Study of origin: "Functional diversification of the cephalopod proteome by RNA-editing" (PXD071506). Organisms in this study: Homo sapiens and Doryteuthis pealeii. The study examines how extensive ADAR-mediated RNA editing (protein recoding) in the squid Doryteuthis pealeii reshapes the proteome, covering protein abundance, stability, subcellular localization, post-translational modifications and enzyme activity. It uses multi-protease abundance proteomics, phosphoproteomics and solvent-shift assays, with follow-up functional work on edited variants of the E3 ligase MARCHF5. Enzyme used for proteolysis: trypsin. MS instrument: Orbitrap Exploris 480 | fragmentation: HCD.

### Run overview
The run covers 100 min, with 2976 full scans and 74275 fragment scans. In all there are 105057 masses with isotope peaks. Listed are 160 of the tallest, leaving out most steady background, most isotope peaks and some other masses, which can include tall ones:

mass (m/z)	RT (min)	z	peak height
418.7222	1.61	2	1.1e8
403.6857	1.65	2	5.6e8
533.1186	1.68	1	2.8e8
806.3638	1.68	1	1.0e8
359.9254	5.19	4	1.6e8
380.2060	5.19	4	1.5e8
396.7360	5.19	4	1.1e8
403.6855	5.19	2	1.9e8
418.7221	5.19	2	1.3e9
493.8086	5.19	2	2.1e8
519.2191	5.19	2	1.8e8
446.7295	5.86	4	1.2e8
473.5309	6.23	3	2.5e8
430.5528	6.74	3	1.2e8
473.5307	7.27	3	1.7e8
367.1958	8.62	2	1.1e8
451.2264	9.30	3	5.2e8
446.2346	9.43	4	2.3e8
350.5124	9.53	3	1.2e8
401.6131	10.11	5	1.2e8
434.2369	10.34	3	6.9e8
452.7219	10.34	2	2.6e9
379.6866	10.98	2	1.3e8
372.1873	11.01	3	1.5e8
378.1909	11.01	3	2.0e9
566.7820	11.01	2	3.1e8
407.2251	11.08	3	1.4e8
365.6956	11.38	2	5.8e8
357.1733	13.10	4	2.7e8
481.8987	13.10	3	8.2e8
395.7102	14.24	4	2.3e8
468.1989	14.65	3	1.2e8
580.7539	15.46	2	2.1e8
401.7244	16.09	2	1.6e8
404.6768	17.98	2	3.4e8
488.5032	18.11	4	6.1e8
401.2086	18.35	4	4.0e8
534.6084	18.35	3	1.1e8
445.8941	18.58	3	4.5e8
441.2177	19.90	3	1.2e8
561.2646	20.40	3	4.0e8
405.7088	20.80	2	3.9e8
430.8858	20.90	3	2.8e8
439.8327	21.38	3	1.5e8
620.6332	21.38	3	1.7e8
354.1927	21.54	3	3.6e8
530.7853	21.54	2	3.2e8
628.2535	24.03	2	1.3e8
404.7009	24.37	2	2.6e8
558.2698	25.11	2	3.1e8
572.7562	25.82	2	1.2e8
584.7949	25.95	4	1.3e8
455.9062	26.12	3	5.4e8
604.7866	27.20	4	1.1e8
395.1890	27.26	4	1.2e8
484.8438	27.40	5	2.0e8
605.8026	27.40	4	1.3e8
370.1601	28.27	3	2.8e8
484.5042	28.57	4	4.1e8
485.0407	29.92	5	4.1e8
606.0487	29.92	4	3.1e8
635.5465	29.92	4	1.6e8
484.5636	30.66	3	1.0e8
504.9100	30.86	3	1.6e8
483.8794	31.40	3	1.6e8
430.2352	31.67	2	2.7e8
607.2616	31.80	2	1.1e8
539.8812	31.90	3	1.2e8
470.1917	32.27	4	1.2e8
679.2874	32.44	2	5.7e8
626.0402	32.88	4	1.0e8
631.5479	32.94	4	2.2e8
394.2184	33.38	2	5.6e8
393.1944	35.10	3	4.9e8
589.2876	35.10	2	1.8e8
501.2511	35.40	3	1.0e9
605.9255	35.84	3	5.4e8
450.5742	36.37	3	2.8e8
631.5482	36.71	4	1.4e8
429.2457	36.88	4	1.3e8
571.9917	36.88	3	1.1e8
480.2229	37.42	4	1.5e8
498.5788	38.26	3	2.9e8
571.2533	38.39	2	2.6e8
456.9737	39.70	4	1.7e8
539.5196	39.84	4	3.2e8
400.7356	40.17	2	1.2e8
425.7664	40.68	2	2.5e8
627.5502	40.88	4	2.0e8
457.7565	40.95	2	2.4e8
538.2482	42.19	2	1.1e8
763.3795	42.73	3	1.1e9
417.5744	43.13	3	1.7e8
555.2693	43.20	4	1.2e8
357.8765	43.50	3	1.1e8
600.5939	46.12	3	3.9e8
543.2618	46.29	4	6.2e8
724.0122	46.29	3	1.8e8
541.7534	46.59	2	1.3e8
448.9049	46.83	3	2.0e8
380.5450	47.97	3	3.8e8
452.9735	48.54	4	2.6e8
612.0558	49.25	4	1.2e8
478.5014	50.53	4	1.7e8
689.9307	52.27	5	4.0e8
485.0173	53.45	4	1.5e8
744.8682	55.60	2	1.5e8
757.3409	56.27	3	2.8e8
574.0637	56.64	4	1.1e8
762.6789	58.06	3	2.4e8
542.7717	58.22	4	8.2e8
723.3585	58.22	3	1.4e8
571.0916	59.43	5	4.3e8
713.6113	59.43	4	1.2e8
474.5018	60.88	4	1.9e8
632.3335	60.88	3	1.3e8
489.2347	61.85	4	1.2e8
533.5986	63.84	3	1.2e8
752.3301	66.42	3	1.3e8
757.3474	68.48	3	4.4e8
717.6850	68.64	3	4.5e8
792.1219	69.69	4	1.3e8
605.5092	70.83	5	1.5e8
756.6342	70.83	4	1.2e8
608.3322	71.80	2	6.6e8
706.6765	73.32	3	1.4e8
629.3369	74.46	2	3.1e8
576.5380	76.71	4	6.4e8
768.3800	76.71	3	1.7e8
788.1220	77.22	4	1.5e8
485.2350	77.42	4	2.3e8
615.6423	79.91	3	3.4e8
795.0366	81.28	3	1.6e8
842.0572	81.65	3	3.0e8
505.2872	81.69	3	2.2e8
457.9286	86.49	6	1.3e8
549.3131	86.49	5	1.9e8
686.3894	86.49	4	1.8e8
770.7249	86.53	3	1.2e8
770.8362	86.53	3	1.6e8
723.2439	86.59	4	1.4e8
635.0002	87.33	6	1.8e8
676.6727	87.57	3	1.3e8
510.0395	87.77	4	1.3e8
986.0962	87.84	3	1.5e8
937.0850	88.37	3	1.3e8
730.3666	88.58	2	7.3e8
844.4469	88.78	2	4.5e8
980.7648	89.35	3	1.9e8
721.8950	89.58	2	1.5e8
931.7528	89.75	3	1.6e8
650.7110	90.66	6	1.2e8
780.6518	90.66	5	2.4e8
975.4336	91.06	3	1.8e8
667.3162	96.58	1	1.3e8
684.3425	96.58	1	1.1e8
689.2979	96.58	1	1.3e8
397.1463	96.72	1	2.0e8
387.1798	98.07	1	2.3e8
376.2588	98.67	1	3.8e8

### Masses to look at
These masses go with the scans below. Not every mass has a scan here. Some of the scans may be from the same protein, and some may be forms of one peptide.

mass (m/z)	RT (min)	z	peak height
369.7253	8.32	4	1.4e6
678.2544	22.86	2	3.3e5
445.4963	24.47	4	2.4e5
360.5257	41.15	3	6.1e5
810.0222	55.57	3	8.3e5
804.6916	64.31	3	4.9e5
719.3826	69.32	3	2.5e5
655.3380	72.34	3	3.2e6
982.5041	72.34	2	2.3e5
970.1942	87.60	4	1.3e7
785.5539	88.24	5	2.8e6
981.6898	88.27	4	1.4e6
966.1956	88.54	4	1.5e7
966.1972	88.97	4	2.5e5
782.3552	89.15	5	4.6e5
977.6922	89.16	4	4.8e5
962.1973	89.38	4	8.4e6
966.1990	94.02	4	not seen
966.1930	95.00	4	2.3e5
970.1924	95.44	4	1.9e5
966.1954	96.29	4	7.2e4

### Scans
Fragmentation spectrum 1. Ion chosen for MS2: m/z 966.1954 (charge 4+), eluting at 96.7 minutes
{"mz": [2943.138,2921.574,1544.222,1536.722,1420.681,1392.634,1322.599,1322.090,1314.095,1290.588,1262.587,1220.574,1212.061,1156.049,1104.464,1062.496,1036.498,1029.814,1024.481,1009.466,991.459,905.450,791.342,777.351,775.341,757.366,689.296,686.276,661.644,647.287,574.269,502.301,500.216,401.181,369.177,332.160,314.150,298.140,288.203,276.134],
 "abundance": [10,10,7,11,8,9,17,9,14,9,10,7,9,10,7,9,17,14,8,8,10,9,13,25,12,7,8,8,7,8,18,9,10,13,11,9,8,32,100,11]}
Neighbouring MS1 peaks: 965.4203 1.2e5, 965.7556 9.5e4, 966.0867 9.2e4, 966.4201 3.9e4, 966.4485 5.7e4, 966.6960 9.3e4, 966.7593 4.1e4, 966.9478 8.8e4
Explained peaks: y2 +IR at 288.203, y4 +VD at 502.301, y6 +C[Carbamidomethyl]D at 777.351, y7 +K at 905.450, y8 +M at 1036.498, y12(2+) at 757.366, y16(2+) at 991.459, y23(2+) at 1322.090, y27(2+) at 1544.222, y27(3+) at 1029.814, b3 +APE at 298.140, b4 +A at 369.177, b5 +M at 500.216, b6 +F at 647.287, b7 +Q at 775.341, b19(2+) at 1009.466, int(FQ) at 276.134, int(PSF-18) at 314.150, int(PSF) at 332.160, y23(2+) isotope at 1322.599
Peptide: APEAMFQPSFLGM[Oxidation]ESAGIHETTYNSIMKC[Carbamidomethyl]DVDIR (confidence 90%)

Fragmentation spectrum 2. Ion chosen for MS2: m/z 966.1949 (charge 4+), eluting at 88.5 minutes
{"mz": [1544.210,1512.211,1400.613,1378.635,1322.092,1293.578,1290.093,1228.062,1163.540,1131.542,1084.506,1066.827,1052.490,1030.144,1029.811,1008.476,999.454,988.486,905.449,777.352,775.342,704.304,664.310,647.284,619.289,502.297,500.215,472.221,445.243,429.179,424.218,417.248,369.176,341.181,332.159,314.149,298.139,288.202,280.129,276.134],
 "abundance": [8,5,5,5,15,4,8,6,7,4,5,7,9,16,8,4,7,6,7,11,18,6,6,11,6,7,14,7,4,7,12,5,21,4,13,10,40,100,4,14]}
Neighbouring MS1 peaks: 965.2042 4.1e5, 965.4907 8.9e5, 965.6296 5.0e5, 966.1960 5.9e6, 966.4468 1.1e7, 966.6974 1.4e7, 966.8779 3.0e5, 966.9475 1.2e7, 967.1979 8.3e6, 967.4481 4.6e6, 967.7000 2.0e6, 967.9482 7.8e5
Same precursor as scan 1, but 8 min earlier. A modification may sit on another residue here, which would move the fragments between the two sites. Recurring here: scan 1's b7, y2, y4, y6, y7, y23(2+), y27(2+) and y27(3+).
Explained peaks: y2 +IR at 288.202, y4 +VD at 502.297, y6 +C[Carbamidomethyl]D at 777.352, y7 +K at 905.449, y8 +M[Oxidation] at 1052.490, y16(2+) at 999.454, y18(2+) +GI at 1084.506, y20(2+) +SA at 1163.540, y21(2+) +E at 1228.062, y22(2+) +M at 1293.578, y23(2+) +G at 1322.092, y24(2+) +L at 1378.635, y27(2+) +PSF at 1544.210, y27(3+) at 1029.811, b3 +APE at 298.139, b4 +A at 369.176, b5 +M at 500.215, b6 +F at 647.284, b7 +Q at 775.342, y8-64 at 988.486, y20-64(2+) at 1131.542, y23-64(2+) at 1290.093, y27-64(2+) at 1512.211, b3-18 at 280.129, a4 at 341.181, a5 at 472.221, a6 at 619.289, int(FQ) at 276.134, int(PSF-18) at 314.149, int(PSF) at 332.159, int(PEAM) at 429.179, int(PSFL) at 445.243, int(PEAMFQ) at 704.304, y27(3+) isotope at 1030.144
Peptide: APEAMFQPSFLGMESAGIHETTYNSIM[Oxidation]KC[Carbamidomethyl]DVDIR (confidence 99%)

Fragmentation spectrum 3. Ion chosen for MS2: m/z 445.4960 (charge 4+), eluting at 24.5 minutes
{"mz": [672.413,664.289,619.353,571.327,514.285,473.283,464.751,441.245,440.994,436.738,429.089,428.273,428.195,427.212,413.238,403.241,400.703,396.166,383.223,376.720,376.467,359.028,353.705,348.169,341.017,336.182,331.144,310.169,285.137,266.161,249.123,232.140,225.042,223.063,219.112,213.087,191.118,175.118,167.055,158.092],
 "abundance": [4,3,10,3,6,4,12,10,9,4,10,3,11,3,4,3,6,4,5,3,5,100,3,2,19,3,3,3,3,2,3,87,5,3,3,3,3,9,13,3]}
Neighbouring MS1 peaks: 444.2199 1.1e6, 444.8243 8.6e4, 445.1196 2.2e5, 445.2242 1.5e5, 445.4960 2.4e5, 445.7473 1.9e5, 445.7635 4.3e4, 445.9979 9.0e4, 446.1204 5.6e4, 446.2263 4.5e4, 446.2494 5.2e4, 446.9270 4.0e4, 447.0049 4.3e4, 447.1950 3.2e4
Explained peaks: y1 +R at 175.118, y3 +RP at 428.273, y6(2+) +GAD at 336.182, y7(2+) +E at 400.703, y8(2+) +K at 464.751, y8(3+) at 310.169, y9(2+) +V at 514.285, y11(2+) +PL at 619.353, y11(3+) at 413.238, y13(4+) +HK at 376.467, y1-17 at 158.092, b3-18 at 396.166, a2 at 249.123, prec-18(4+) at 440.994, y13(4+) isotope at 376.720, prec-18(4+) isotope at 441.245
Peptide: EFHKPLVKEGADRPR (confidence 99%)

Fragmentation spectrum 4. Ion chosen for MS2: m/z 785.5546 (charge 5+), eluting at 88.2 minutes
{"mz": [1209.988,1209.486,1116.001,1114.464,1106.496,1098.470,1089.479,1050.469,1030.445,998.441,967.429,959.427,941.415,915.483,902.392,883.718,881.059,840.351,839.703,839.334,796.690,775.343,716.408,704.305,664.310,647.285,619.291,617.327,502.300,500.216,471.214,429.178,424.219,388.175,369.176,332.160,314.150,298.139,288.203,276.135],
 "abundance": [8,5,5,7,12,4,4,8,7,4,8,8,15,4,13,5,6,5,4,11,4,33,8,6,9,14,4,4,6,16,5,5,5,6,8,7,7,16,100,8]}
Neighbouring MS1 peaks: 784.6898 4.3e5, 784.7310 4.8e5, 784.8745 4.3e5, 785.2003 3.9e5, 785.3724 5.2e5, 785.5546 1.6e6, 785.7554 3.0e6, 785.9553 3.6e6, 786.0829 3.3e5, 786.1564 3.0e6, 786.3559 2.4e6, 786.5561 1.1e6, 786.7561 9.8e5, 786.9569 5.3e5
Against scan 1, this peptide measures about 61.98 Da heavier. Recurring here: scan 1's b3, b4, b5, b6, b7, y2 and y4. Shifted by that mass, divided by the ion's charge: that scan's y6 to 839.334, y7 to 967.429, y27(3+) to 1050.469.
Explained peaks: y2 +IR at 288.203, y4 +VD at 502.300, y5 +D at 617.327, y6 +C[Cysteinyl] at 839.334, y7 +K at 967.429, y8 +M[Oxidation] at 1114.464, y16(2+) at 1030.445, y20(3+) at 796.690, y21(3+) +E at 839.703, y23(3+) +GM at 902.392, y27(3+) at 1050.469, b3 +APE at 298.139, b4 +A at 369.176, b5 +M at 500.216, b6 +F at 647.285, b7 +Q at 775.343, b9 +PS at 959.427, b10 +F at 1106.496, y16-64(2+) at 998.441, b9-18 at 941.415, a6 at 619.291, int(FQ) at 276.135, int(PSF-18) at 314.150, int(PSF) at 332.160, int(PEAM) at 429.178, int(PEAMFQ) at 704.305
Peptide: APEAMFQPSFLGMESAGIHETTYNSIM[Oxidation]KC[Cysteinyl]DVDIR (confidence 75%); or APEAMFQPSFLGM[Oxidation]ESAGIHETTYNSIMKC[Cysteinyl]DVDIR (confidence 10%)

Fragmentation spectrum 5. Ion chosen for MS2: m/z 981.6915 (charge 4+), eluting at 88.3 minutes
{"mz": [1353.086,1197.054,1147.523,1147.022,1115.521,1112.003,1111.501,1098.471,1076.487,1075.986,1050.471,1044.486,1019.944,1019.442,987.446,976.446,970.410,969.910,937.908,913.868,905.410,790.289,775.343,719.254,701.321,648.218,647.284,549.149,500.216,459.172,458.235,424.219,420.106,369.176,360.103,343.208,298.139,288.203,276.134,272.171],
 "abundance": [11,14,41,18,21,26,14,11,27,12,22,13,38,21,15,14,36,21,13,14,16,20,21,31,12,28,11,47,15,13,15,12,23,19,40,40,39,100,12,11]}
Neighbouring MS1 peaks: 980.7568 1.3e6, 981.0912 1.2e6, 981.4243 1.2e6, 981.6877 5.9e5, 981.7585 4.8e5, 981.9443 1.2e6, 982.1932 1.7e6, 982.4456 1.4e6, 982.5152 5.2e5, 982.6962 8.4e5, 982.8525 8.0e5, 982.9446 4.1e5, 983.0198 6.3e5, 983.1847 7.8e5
Explained peaks: y2 +IR at 288.203, y8 at 1098.471, y23(2+) at 1353.086, y27(3+) at 1050.471, b3 +APE at 298.139, b4 +A at 369.176, b5 +M at 500.216, b6 +F at 647.284, b7 +Q at 775.343
Peptide: APEAMFQPSFLGM[Oxidation]ESAGIHETTYNSIMKC[Cysteinyl]DVDIR (confidence 30%); or APEAMFQPSFLGMESAGIHETTYNSIM[Oxidation]KC[Cysteinyl]DVDIR (confidence 5%)

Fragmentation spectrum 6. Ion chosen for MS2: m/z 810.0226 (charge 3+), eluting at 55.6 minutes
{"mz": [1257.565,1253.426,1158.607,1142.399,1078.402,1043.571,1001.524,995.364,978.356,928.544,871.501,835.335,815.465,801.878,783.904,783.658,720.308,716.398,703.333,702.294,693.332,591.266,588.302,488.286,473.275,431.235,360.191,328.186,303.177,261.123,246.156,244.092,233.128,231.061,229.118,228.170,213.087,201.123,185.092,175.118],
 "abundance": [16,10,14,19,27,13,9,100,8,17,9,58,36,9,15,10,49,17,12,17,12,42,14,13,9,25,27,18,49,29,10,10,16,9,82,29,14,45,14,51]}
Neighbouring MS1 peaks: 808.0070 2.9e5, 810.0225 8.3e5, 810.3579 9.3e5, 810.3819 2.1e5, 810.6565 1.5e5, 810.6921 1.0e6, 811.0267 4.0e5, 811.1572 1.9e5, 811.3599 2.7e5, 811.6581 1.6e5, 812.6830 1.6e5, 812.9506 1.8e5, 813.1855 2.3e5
Explained peaks: y1 +R at 175.118, y2 +A at 246.156, y3 +G at 303.177, y4 +Q at 431.235, y5 +C[Carbamidomethyl] at 591.266, y6 +E at 720.308, y7 +D at 835.335, y8 +C[Carbamidomethyl] at 995.364, y9 +M[Oxidation] at 1142.399, b2 +VE at 229.118, b3 +V at 328.186, b6 +KPY at 716.398, b7 +V at 815.465, b8 +L at 928.544, b9 +D at 1043.571, b10 +D at 1158.607, y6-18 at 702.294, y9-64 at 1078.402, y10-17 at 1253.426, a2 at 201.123, int(VK) at 228.170, int(DD) at 231.061, int(PY-28) at 233.128, int(DQ) at 244.092, int(PY) at 261.123, int(PYV) at 360.191, int(PYVL) at 473.275, int(VKPY) at 488.286, int(PYVLD) at 588.302, int(PYVLDD) at 703.333
Peptide: VEVKPYVLDDQM[Oxidation]C[Carbamidomethyl]DEC[Carbamidomethyl]QGAR (confidence 99%)

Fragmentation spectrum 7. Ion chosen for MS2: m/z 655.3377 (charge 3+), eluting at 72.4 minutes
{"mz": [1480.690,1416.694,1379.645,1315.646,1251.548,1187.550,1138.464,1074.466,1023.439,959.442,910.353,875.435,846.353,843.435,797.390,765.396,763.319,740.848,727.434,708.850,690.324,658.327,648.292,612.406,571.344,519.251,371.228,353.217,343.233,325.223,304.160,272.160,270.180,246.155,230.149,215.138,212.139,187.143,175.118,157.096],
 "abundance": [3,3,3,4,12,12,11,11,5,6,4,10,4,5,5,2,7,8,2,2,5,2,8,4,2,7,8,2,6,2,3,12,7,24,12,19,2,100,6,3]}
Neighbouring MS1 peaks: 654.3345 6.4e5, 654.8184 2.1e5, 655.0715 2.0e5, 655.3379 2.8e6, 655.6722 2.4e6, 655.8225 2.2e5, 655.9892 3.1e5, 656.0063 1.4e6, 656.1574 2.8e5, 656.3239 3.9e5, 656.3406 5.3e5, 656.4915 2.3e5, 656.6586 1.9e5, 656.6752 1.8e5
Explained peaks: y1 +R at 175.118, y2 +A at 246.155, y5 +GTD at 519.251, y6 +E at 648.292, y7 +D at 763.319, y8 +M[Oxidation] at 910.353, y9 +L at 1023.439, y10 +D at 1138.464, y11 +L at 1251.548, y12 +K at 1379.645, y12(2+) at 690.324, y13 +T at 1480.690, y13(2+) at 740.848, y14(2+) +I at 797.390, y16(2+) +GV at 875.435, b2 +TI at 215.138, b3 +G at 272.160, b4 +V at 371.228, y8-64 at 846.353, y9-64 at 959.442, y10-64 at 1074.466, y11-64 at 1187.550, y12-64 at 1315.646, y12-64(2+) at 658.327, y13-64 at 1416.694, y13-64(2+) at 708.850, y14-64(2+) at 765.396, y16-64(2+) at 843.435, b4-18 at 353.217, a2 at 187.143, a4 at 343.233, int(GV) at 157.096, int(TK-18) at 212.139, int(TK) at 230.149, int(IGV) at 270.180
Peptide: TIGVITKLDLM[Oxidation]DEGTDAR (confidence 99%)

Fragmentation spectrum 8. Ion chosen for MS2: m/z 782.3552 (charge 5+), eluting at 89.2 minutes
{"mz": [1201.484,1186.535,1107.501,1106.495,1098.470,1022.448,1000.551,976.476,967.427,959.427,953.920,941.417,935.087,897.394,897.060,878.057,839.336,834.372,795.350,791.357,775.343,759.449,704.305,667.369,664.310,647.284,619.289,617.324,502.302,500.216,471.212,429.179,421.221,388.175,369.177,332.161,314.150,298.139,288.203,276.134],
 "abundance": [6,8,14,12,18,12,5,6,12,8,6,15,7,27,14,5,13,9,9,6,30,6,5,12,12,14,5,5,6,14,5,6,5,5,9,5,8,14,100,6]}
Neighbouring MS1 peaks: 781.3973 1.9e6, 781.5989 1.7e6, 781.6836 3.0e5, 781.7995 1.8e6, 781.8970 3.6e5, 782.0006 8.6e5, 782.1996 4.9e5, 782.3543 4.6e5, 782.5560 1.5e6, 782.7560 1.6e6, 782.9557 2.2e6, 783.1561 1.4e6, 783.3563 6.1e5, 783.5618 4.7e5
Relative to scan 1, this peptide measures about 45.99 Da heavier. The peaks in common include scan 1's b3, b4, b5, b6, b7, y2 and y4.
Explained peaks: y2 +IR at 288.203, y4 +VD at 502.302, y5 +D at 617.324, y6 +C[Cysteinyl] at 839.336, y7 +K at 967.427, y8 +M at 1098.470, y15(2+) at 953.920, y16(2+) +H at 1022.448, y18(2+) +GI at 1107.501, y20(2+) +SA at 1186.535, y20(3+) at 791.357, y21(3+) +E at 834.372, y22(3+) +M at 878.057, y23(3+) +G at 897.060, b3 +APE at 298.139, b4 +A at 369.177, b5 +M at 500.216, b6 +F at 647.284, b7 +Q at 775.343, b9 +PS at 959.427, b10 +F at 1106.495, b9-18 at 941.417, a6 at 619.289, int(FQ) at 276.134, int(PSF-18) at 314.150, int(PSF) at 332.161, int(PEAM) at 429.179, int(PEAMFQ) at 704.305, y23(3+) isotope at 897.394
Peptide: APEAMFQPSFLGMESAGIHETTYNSIMKC[Cysteinyl]DVDIR (confidence 90%)

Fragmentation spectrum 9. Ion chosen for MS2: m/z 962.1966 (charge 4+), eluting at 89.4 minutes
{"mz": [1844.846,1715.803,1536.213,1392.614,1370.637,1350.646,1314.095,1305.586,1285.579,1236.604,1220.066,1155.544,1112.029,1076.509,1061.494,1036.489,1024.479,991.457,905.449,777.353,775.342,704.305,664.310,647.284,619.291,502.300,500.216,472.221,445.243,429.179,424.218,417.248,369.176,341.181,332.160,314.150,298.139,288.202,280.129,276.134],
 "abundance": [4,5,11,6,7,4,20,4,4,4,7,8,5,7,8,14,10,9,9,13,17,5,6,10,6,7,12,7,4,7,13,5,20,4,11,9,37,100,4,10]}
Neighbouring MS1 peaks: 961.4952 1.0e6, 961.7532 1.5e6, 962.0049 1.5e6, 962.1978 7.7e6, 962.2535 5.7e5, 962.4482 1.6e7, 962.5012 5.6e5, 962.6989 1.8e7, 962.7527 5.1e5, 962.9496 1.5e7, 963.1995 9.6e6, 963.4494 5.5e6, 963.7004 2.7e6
Compared with scan 2, this peptide measures about 15.99 Da lighter. The peaks in common include that scan's b4, b5, b6, b7, y2, y4, y6 and y7. Shifted by that mass, divided by the ion's charge: scan 2's y8 to 1036.489, y16(2+) to 991.457, y18(2+) to 1076.509, y20(2+) to 1155.544, y21(2+) to 1220.066.
Explained peaks: y2 +IR at 288.202, y4 +VD at 502.300, y6 +C[Carbamidomethyl]D at 777.353, y7 +K at 905.449, y8 +M at 1036.489, y10 +SI at 1236.604, y11 +N at 1350.646, y14 +TTY at 1715.803, y15 +E at 1844.846, y16(2+) +H at 991.457, y18(2+) +GI at 1076.509, y19(2+) +A at 1112.029, y20(2+) +S at 1155.544, y21(2+) +E at 1220.066, y22(2+) +M at 1285.579, y23(2+) +G at 1314.095, y24(2+) +L at 1370.637, y27(2+) +PSF at 1536.213, y27(3+) at 1024.479, b3 +APE at 298.139, b4 +A at 369.176, b5 +M at 500.216, b6 +F at 647.284, b7 +Q at 775.342, b24(2+) at 1305.586, b3-18 at 280.129, a4 at 341.181, a5 at 472.221, a6 at 619.291, int(FQ) at 276.134, int(PSF-18) at 314.150, int(PSF) at 332.160, int(PEAM) at 429.179, int(PSFL) at 445.243, int(PEAMFQ) at 704.305
Peptide: APEAMFQPSFLGMESAGIHETTYNSIMKC[Carbamidomethyl]DVDIR (confidence 99%)

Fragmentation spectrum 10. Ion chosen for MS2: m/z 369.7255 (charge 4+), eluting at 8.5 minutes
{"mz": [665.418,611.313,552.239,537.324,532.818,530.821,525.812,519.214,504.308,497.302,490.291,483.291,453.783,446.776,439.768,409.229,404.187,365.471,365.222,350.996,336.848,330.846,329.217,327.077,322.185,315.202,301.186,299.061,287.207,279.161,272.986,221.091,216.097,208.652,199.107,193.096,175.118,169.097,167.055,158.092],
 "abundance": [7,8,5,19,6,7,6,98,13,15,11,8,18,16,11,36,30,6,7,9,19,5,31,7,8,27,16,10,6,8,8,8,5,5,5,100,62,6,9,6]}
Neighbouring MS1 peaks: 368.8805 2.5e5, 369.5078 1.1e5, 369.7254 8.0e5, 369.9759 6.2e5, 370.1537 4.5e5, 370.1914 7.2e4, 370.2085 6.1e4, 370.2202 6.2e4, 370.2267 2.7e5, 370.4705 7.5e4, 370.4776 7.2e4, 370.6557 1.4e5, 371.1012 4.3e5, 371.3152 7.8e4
Explained peaks: no ion series assigned
Peptide: not identified

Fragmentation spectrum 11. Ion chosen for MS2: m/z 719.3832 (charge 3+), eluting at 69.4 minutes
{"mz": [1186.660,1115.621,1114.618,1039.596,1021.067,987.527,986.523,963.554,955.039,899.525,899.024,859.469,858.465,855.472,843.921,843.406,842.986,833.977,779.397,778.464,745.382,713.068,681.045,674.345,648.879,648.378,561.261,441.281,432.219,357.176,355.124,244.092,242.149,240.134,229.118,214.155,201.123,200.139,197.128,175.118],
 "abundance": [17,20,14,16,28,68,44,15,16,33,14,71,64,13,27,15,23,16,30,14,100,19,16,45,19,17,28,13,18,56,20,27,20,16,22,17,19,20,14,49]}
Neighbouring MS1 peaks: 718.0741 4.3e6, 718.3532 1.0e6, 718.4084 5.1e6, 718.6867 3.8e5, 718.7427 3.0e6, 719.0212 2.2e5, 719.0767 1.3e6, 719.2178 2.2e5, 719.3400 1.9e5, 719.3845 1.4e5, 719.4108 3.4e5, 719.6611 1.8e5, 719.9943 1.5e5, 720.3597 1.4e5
Explained peaks: y1 +R at 175.118, y9 at 1186.660, b2 +ID at 229.118, b3 +Q at 357.176, a2 at 201.123
Peptide: IDQLQ[Deamidated]EELLHTQLKYQR (confidence 15%); or DEIVRLNDSILQATEQRR (confidence 5%)

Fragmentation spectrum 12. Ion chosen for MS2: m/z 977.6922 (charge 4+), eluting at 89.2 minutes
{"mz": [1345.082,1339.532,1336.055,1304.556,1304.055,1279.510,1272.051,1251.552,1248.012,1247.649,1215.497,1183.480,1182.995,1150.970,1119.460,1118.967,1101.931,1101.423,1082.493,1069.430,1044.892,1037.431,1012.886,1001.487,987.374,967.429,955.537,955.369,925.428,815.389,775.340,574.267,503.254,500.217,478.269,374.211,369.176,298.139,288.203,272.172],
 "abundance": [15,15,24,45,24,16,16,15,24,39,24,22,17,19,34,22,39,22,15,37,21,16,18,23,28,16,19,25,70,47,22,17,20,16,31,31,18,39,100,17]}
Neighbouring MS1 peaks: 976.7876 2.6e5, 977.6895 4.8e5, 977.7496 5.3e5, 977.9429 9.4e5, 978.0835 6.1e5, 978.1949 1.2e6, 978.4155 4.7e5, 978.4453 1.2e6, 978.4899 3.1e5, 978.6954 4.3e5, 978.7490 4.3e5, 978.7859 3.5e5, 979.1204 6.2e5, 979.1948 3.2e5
Explained peaks: y2 +IR at 288.203, y7 at 967.429, y23(2+) at 1345.082, b3 +APE at 298.139, b4 +A at 369.176, b5 +M at 500.217, b7 +FQ at 775.340
Peptide: APEAMFQPSFLGMESAGIHETTYNSIMKC[Cysteinyl]DVDIR (confidence 35%)

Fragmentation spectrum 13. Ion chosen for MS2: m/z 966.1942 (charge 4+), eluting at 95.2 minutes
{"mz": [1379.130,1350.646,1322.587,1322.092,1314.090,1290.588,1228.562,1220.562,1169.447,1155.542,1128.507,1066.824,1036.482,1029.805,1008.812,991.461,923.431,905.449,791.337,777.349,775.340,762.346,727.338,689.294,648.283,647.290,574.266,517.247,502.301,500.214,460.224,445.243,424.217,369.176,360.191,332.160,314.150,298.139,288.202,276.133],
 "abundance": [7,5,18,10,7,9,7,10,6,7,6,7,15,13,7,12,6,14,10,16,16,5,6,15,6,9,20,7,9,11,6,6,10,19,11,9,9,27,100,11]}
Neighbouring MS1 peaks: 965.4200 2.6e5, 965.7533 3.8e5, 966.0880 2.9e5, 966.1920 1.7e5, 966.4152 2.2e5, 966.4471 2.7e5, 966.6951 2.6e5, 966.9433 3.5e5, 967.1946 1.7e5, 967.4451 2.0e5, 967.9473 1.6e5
Same precursor as scan 2, but 7 min later. A modification may sit on another residue here, which would move the fragments between the two sites. The peaks in common include that scan's b6, b7, y2, y4, y6, y7, y23(2+) and y27(3+).
Explained peaks: y2 +IR at 288.202, y4 +VD at 502.301, y6 +C[Carbamidomethyl]D at 777.349, y7 +K at 905.449, y8 +M at 1036.482, y11 +NSI at 1350.646, y16(2+) at 991.461, y20(2+) at 1155.542, y23(2+) +GM[Oxidation]E at 1322.092, y27(3+) at 1029.805, b3 +APE at 298.139, b4 +A at 369.176, b5 +M at 500.214, b6 +F at 647.290, b7 +Q at 775.340, int(FQ) at 276.133, int(PSF-18) at 314.150, int(PSF) at 332.160, int(PSFL) at 445.243, y23(2+) isotope at 1322.587
Peptide: APEAMFQPSFLGM[Oxidation]ESAGIHETTYNSIMKC[Carbamidomethyl]DVDIR (confidence 90%)

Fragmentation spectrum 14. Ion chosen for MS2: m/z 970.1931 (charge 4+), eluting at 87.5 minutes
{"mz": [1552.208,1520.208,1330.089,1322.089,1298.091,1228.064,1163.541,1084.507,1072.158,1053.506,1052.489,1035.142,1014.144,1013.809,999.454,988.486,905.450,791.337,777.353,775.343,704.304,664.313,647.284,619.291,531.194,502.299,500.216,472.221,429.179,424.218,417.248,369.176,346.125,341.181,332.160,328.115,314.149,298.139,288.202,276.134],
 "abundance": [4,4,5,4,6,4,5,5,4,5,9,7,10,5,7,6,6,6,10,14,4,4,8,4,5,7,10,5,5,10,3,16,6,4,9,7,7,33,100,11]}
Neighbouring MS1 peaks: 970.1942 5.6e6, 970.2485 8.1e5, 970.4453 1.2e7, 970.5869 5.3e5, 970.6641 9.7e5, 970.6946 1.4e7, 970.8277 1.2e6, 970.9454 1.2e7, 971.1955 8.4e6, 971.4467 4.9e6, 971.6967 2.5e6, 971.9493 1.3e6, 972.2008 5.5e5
Against scan 1, this peptide measures about 15.99 Da heavier. The peaks in common include scan 1's b4, b5, b6, b7, y2, y4, y6 and y7. Shifted by that mass, divided by the ion's charge: that scan's y8 to 1052.489, y16(2+) to 999.454, y23(2+) to 1330.089, y27(2+) to 1552.208, y27(3+) to 1035.142.
Explained peaks: y2 +IR at 288.202, y4 +VD at 502.299, y6 +C[Carbamidomethyl]D at 777.353, y7 +K at 905.450, y8 +M[Oxidation] at 1052.489, y16(2+) at 999.454, y18(2+) +GI at 1084.507, y20(2+) +SA at 1163.541, y21(2+) +E at 1228.064, y23(2+) +GM[Oxidation] at 1330.089, y27(2+) at 1552.208, y27(3+) at 1035.142, b3 +APE at 298.139, b4 +A at 369.176, b5 +M at 500.216, b6 +F at 647.284, b7 +Q at 775.343, y8-64 at 988.486, y23-64(2+) at 1298.091, y27-64(2+) at 1520.208, a4 at 341.181, a5 at 472.221, a6 at 619.291, int(FQ) at 276.134, int(PSF-18) at 314.149, int(PSF) at 332.160, int(PEAM) at 429.179, int(PEAMFQ) at 704.304
Peptide: APEAMFQPSFLGM[Oxidation]ESAGIHETTYNSIM[Oxidation]KC[Carbamidomethyl]DVDIR (confidence 90%)

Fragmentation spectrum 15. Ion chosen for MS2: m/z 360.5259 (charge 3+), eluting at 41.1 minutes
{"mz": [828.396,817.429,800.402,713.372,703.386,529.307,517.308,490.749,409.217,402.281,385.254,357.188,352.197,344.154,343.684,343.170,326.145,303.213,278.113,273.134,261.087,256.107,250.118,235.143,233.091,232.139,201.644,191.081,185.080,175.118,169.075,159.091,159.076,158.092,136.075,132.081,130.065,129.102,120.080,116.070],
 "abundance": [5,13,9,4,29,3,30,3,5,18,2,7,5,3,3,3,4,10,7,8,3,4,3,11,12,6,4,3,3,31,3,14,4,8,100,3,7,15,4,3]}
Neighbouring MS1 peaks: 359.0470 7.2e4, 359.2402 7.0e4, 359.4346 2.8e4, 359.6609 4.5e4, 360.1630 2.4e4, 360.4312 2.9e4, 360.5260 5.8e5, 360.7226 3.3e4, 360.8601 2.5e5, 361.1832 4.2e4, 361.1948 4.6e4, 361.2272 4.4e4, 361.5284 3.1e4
Explained peaks: y1 +R at 175.118, y2 +K at 303.213, y3 +V at 402.281, y3(2+) at 201.644, y4 +D at 517.308, y5 +W at 703.386, y5(2+) at 352.197, y6 +N at 817.429, y6(2+) at 409.217, y7(2+) +Y at 490.749, y1-17 at 158.092, y3-17 at 385.254, y5-17(2+) at 343.684, y6-17 at 800.402, a2 at 235.143, int(YN-28) at 250.118, int(YN) at 278.113, Imm-Y at 136.075, Imm-W at 159.091
Peptide: VYNWDVKR (confidence 99%)

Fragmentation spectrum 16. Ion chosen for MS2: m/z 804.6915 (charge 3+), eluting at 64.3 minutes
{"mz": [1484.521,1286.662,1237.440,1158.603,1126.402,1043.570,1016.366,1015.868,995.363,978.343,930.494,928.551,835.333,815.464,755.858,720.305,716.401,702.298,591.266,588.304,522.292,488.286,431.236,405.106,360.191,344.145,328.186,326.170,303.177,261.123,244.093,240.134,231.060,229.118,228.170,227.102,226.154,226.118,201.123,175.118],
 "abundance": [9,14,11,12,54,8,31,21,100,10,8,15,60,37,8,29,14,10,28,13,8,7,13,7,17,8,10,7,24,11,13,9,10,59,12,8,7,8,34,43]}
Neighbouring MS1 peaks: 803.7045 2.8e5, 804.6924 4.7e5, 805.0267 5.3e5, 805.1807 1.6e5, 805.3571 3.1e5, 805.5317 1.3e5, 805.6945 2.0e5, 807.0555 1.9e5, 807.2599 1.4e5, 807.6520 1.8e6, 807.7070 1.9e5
Compared with scan 6, this peptide measures about 15.99 Da lighter. Shared peaks include that scan's b10, y1, y3, y4, y5, y6, y7 and y8. Moved by the same mass: scan 6's y9 to 1126.402.
Explained peaks: y1 +R at 175.118, y3 +GA at 303.177, y4 +Q at 431.236, y5 +C[Carbamidomethyl] at 591.266, y6 +E at 720.305, y7 +D at 835.333, y8 +C[Carbamidomethyl] at 995.363, y9 +M at 1126.402, y12 +DDQ at 1484.521, b2 +VE at 229.118, b3 +V at 328.186, b6 +KPY at 716.401, b7 +V at 815.464, b8 +L at 928.551, b9 +D at 1043.570, b9(2+) at 522.292, b10 +D at 1158.603, b11 +Q at 1286.662, y6-18 at 702.298, y8-17 at 978.343, y10-17 at 1237.440, a2 at 201.123, int(KP) at 226.154, int(VK) at 228.170, int(DD) at 231.060, int(DQ) at 244.093, int(PY) at 261.123, int(LDD) at 344.145, int(PYV) at 360.191, int(C[Carbamidomethyl]DE) at 405.106, int(VKPY) at 488.286, int(PYVLD) at 588.304
Peptide: VEVKPYVLDDQMC[Carbamidomethyl]DEC[Carbamidomethyl]QGAR (confidence 99%)

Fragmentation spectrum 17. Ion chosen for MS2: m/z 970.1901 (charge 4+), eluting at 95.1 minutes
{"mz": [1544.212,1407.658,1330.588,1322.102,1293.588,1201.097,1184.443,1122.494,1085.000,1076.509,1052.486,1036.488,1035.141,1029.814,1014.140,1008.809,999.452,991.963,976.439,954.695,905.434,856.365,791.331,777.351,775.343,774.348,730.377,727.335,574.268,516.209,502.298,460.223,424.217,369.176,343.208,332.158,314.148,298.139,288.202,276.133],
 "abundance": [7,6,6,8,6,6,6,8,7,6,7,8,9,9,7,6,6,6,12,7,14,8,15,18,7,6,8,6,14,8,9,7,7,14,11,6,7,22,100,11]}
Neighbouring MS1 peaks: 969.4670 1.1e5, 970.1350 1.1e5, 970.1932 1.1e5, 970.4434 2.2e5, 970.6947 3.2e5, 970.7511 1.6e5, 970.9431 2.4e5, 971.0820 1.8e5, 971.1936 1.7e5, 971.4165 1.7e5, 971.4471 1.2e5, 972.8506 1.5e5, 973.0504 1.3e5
The same precursor as scan 14, but 8 min later. A modification may sit on another residue here, which would move the fragments between the two sites. The peaks in common include that scan's b3, b4, y2, y4, y6 and y7.
Explained peaks: y2 +IR at 288.202, y4 +VD at 502.298, y6 +C[Carbamidomethyl]D at 777.351, y7 +K at 905.434, y8 +M at 1036.488, y18(2+) at 1076.509, y22(2+) at 1293.588, y23(2+) +G at 1322.102, y27(2+) at 1544.212, y27(3+) at 1029.814, b3 +APE at 298.139, b4 +A at 369.176, b5 +M[Oxidation] at 516.209, b7 +FQ at 791.331, b10 +PSF at 1122.494, b7-64 at 727.335, int(FQ) at 276.133, int(PSF-18) at 314.148, int(PSF) at 332.158
Peptide: APEAM[Oxidation]FQPSFLGM[Oxidation]ESAGIHETTYNSIMKC[Carbamidomethyl]DVDIR (confidence 60%); or APEAM[Oxidation]FQPSFLGMESAGIHETTYNSIM[Oxidation]KC[Carbamidomethyl]DVDIR (confidence 30%)

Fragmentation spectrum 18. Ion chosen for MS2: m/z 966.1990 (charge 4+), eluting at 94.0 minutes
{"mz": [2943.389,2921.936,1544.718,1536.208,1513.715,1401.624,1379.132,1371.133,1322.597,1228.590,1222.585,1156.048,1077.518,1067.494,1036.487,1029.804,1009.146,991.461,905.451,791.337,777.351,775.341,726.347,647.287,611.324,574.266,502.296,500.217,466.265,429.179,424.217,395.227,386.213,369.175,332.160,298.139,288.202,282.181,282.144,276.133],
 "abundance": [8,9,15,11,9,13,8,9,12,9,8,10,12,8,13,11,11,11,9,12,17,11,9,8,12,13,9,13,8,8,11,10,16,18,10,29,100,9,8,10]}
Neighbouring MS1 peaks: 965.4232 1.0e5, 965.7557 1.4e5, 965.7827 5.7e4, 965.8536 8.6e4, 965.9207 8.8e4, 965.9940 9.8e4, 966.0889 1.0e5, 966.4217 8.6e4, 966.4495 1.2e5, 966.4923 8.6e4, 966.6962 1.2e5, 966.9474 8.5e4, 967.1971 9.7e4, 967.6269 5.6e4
The same precursor as scan 1, but 3 min earlier. Recurring here: that scan's b7, y2, y4, y6, y7, y8, y16(2+) and y27(3+).
Explained peaks: y2 +IR at 288.202, y4 +VD at 502.296, y6 +C[Carbamidomethyl]D at 777.351, y7 +K at 905.451, y8 +M at 1036.487, y12 at 1513.715, y16(2+) at 991.461, y27(3+) at 1029.804, b3 +APE at 298.139, b4 +A at 369.175, b5 +M at 500.217, b6 +F at 647.287, b7 +Q at 775.341, y18-18(2+) at 1067.494, int(FQ) at 276.133, int(PSF) at 332.160, int(PEAM) at 429.179
Peptide: APEAMFQPSFLGM[Oxidation]ESAGIHETTYNSIMKC[Carbamidomethyl]DVDIR (confidence 90%)

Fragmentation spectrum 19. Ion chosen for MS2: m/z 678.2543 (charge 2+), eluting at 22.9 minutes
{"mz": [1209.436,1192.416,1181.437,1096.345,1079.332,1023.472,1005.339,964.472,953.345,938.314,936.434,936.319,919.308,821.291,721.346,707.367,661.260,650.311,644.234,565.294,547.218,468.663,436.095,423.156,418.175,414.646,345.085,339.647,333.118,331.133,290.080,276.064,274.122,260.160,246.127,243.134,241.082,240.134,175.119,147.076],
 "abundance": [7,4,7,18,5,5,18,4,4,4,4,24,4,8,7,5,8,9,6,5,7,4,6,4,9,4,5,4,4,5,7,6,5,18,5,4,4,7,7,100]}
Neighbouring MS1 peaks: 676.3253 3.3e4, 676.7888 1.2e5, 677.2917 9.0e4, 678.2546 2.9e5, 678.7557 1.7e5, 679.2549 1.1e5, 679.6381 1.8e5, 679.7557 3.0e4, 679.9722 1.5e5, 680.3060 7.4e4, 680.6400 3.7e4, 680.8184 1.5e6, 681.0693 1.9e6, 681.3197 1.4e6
Explained peaks: y1 +Q at 147.076, y2 +L at 260.160, b3 +KEC[Carbamidomethyl] at 418.175, b4 +E at 547.218, b5 +N at 661.260, b5(2+) at 331.133, b6 +C[Carbamidomethyl] at 821.291, b7 +D at 936.319, b7(2+) at 468.663, b8 +C[Carbamidomethyl] at 1096.345, b9 +L at 1209.436, y2-17 at 243.134, b2-18 at 240.134, b5-17 at 644.234, b8-17 at 1079.332, b9-17 at 1192.416, a9 at 1181.437, int(C[Carbamidomethyl]L-28) at 246.127, int(C[Carbamidomethyl]L) at 274.122, int(C[Carbamidomethyl]D) at 276.064, int(EC[Carbamidomethyl]) at 290.080, int(C[Carbamidomethyl]DC[Carbamidomethyl]) at 436.095
Peptide: KEC[Carbamidomethyl]ENC[Carbamidomethyl]DC[Carbamidomethyl]LQ (confidence 99%)

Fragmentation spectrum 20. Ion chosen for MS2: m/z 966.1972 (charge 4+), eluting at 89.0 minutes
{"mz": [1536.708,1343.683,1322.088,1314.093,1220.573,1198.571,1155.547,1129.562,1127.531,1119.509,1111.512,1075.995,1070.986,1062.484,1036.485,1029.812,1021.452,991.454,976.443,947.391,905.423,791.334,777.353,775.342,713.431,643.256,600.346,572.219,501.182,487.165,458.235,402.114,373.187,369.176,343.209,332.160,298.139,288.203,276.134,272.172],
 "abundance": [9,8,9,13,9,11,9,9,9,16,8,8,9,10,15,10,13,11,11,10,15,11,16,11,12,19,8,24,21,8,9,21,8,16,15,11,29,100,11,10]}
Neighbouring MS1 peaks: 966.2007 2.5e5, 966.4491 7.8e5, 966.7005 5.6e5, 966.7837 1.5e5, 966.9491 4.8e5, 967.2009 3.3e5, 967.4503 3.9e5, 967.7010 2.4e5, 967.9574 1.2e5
Explained peaks: y2 +IR at 288.203, y6 at 777.353, y8 +MK at 1036.485, y16(2+) at 991.454, y20(2+) at 1155.547, y23(2+) +GM[Oxidation]E at 1322.088, y27(3+) at 1029.812, b3 +APE at 298.139, b4 +A at 369.176, b7 +MFQ at 775.342, int(PSF) at 332.160, int(FQP) at 373.187
Peptide: APEAMFQPSFLGM[Oxidation]ESAGIHETTYNSIMKC[Carbamidomethyl]DVDIR (confidence 45%); or APEAM[Oxidation]FQPSFLGMESAGIHETTYNSIMKC[Carbamidomethyl]DVDIR (confidence 40%)

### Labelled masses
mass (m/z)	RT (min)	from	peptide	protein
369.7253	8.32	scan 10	unlabelled	-
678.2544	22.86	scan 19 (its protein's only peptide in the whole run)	KEC[Carbamidomethyl]ENC[Carbamidomethyl]DC[Carbamidomethyl]LQ	TUBB3 (rests on one peptide)
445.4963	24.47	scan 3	EFHKPLVKEGADRPR	CPEB2
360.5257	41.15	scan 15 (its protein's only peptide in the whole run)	VYNWDVKR	VBP1 (rests on one peptide)
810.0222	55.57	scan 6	VEVKPYVLDDQM[Oxidation]C[Carbamidomethyl]DEC[Carbamidomethyl]QGAR	CPEB2
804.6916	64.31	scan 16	VEVKPYVLDDQMC[Carbamidomethyl]DEC[Carbamidomethyl]QGAR	CPEB2
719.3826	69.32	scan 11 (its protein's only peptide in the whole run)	IDQLQ[Deamidated]EELLHTQLKYQR (only a guess)	OPA1, if the peptide is right (rests on one peptide)
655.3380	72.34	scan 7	TIGVITKLDLM[Oxidation]DEGTDAR	DNM1 (or a close relative)
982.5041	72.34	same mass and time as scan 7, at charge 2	TIGVITKLDLM[Oxidation]DEGTDAR	DNM1 (or a close relative)
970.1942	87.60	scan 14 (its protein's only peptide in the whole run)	APEAMFQPSFLGM[Oxidation]ESAGIHETTYNSIM[Oxidation]KC[Carbamidomethyl]DVDIR	Actin (Q9NC39) (rests on one peptide)
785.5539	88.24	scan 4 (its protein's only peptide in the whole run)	APEAMFQPSFLGMESAGIHETTYNSIM[Oxidation]KC[Cysteinyl]DVDIR (site uncertain)	Actin (Q9NC39) (rests on one peptide)
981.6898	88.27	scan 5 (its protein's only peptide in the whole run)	APEAMFQPSFLGM[Oxidation]ESAGIHETTYNSIMKC[Cysteinyl]DVDIR (only a guess)	Actin (Q9NC39), if the peptide is right (rests on one peptide)
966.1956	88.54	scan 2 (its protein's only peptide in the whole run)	APEAMFQPSFLGMESAGIHETTYNSIM[Oxidation]KC[Carbamidomethyl]DVDIR	Actin (Q9NC39) (rests on one peptide)
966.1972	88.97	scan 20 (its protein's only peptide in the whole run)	APEAMFQPSFLGM[Oxidation]ESAGIHETTYNSIMKC[Carbamidomethyl]DVDIR (site uncertain)	Actin (Q9NC39) (rests on one peptide)
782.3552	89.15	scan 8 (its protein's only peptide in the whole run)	APEAMFQPSFLGMESAGIHETTYNSIMKC[Cysteinyl]DVDIR	Actin (Q9NC39) (rests on one peptide)
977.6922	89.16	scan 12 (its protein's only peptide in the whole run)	APEAMFQPSFLGMESAGIHETTYNSIMKC[Cysteinyl]DVDIR (only a guess)	Actin (Q9NC39), if the peptide is right (rests on one peptide)
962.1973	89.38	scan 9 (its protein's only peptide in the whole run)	APEAMFQPSFLGMESAGIHETTYNSIMKC[Carbamidomethyl]DVDIR	Actin (Q9NC39) (rests on one peptide)
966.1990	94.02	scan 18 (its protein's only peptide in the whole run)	APEAMFQPSFLGM[Oxidation]ESAGIHETTYNSIMKC[Carbamidomethyl]DVDIR	Actin (Q9NC39) (rests on one peptide)
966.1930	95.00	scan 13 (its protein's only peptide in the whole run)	APEAMFQPSFLGM[Oxidation]ESAGIHETTYNSIMKC[Carbamidomethyl]DVDIR	Actin (Q9NC39) (rests on one peptide)
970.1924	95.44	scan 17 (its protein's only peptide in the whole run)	APEAM[Oxidation]FQPSFLGM[Oxidation]ESAGIHETTYNSIMKC[Carbamidomethyl]DVDIR (site uncertain)	Actin (Q9NC39) (rests on one peptide)
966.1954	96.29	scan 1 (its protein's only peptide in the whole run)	APEAMFQPSFLGM[Oxidation]ESAGIHETTYNSIMKC[Carbamidomethyl]DVDIR	Actin (Q9NC39) (rests on one peptide)

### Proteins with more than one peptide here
- Scans 3, 6 and 16: 2 peptides of Cytoplasmic polyadenylation element-binding protein 2 (CPEB2, Q7Z5Q1, Homo sapiens). These scans cover residues 515-534 and 568-582 of its 589 residues.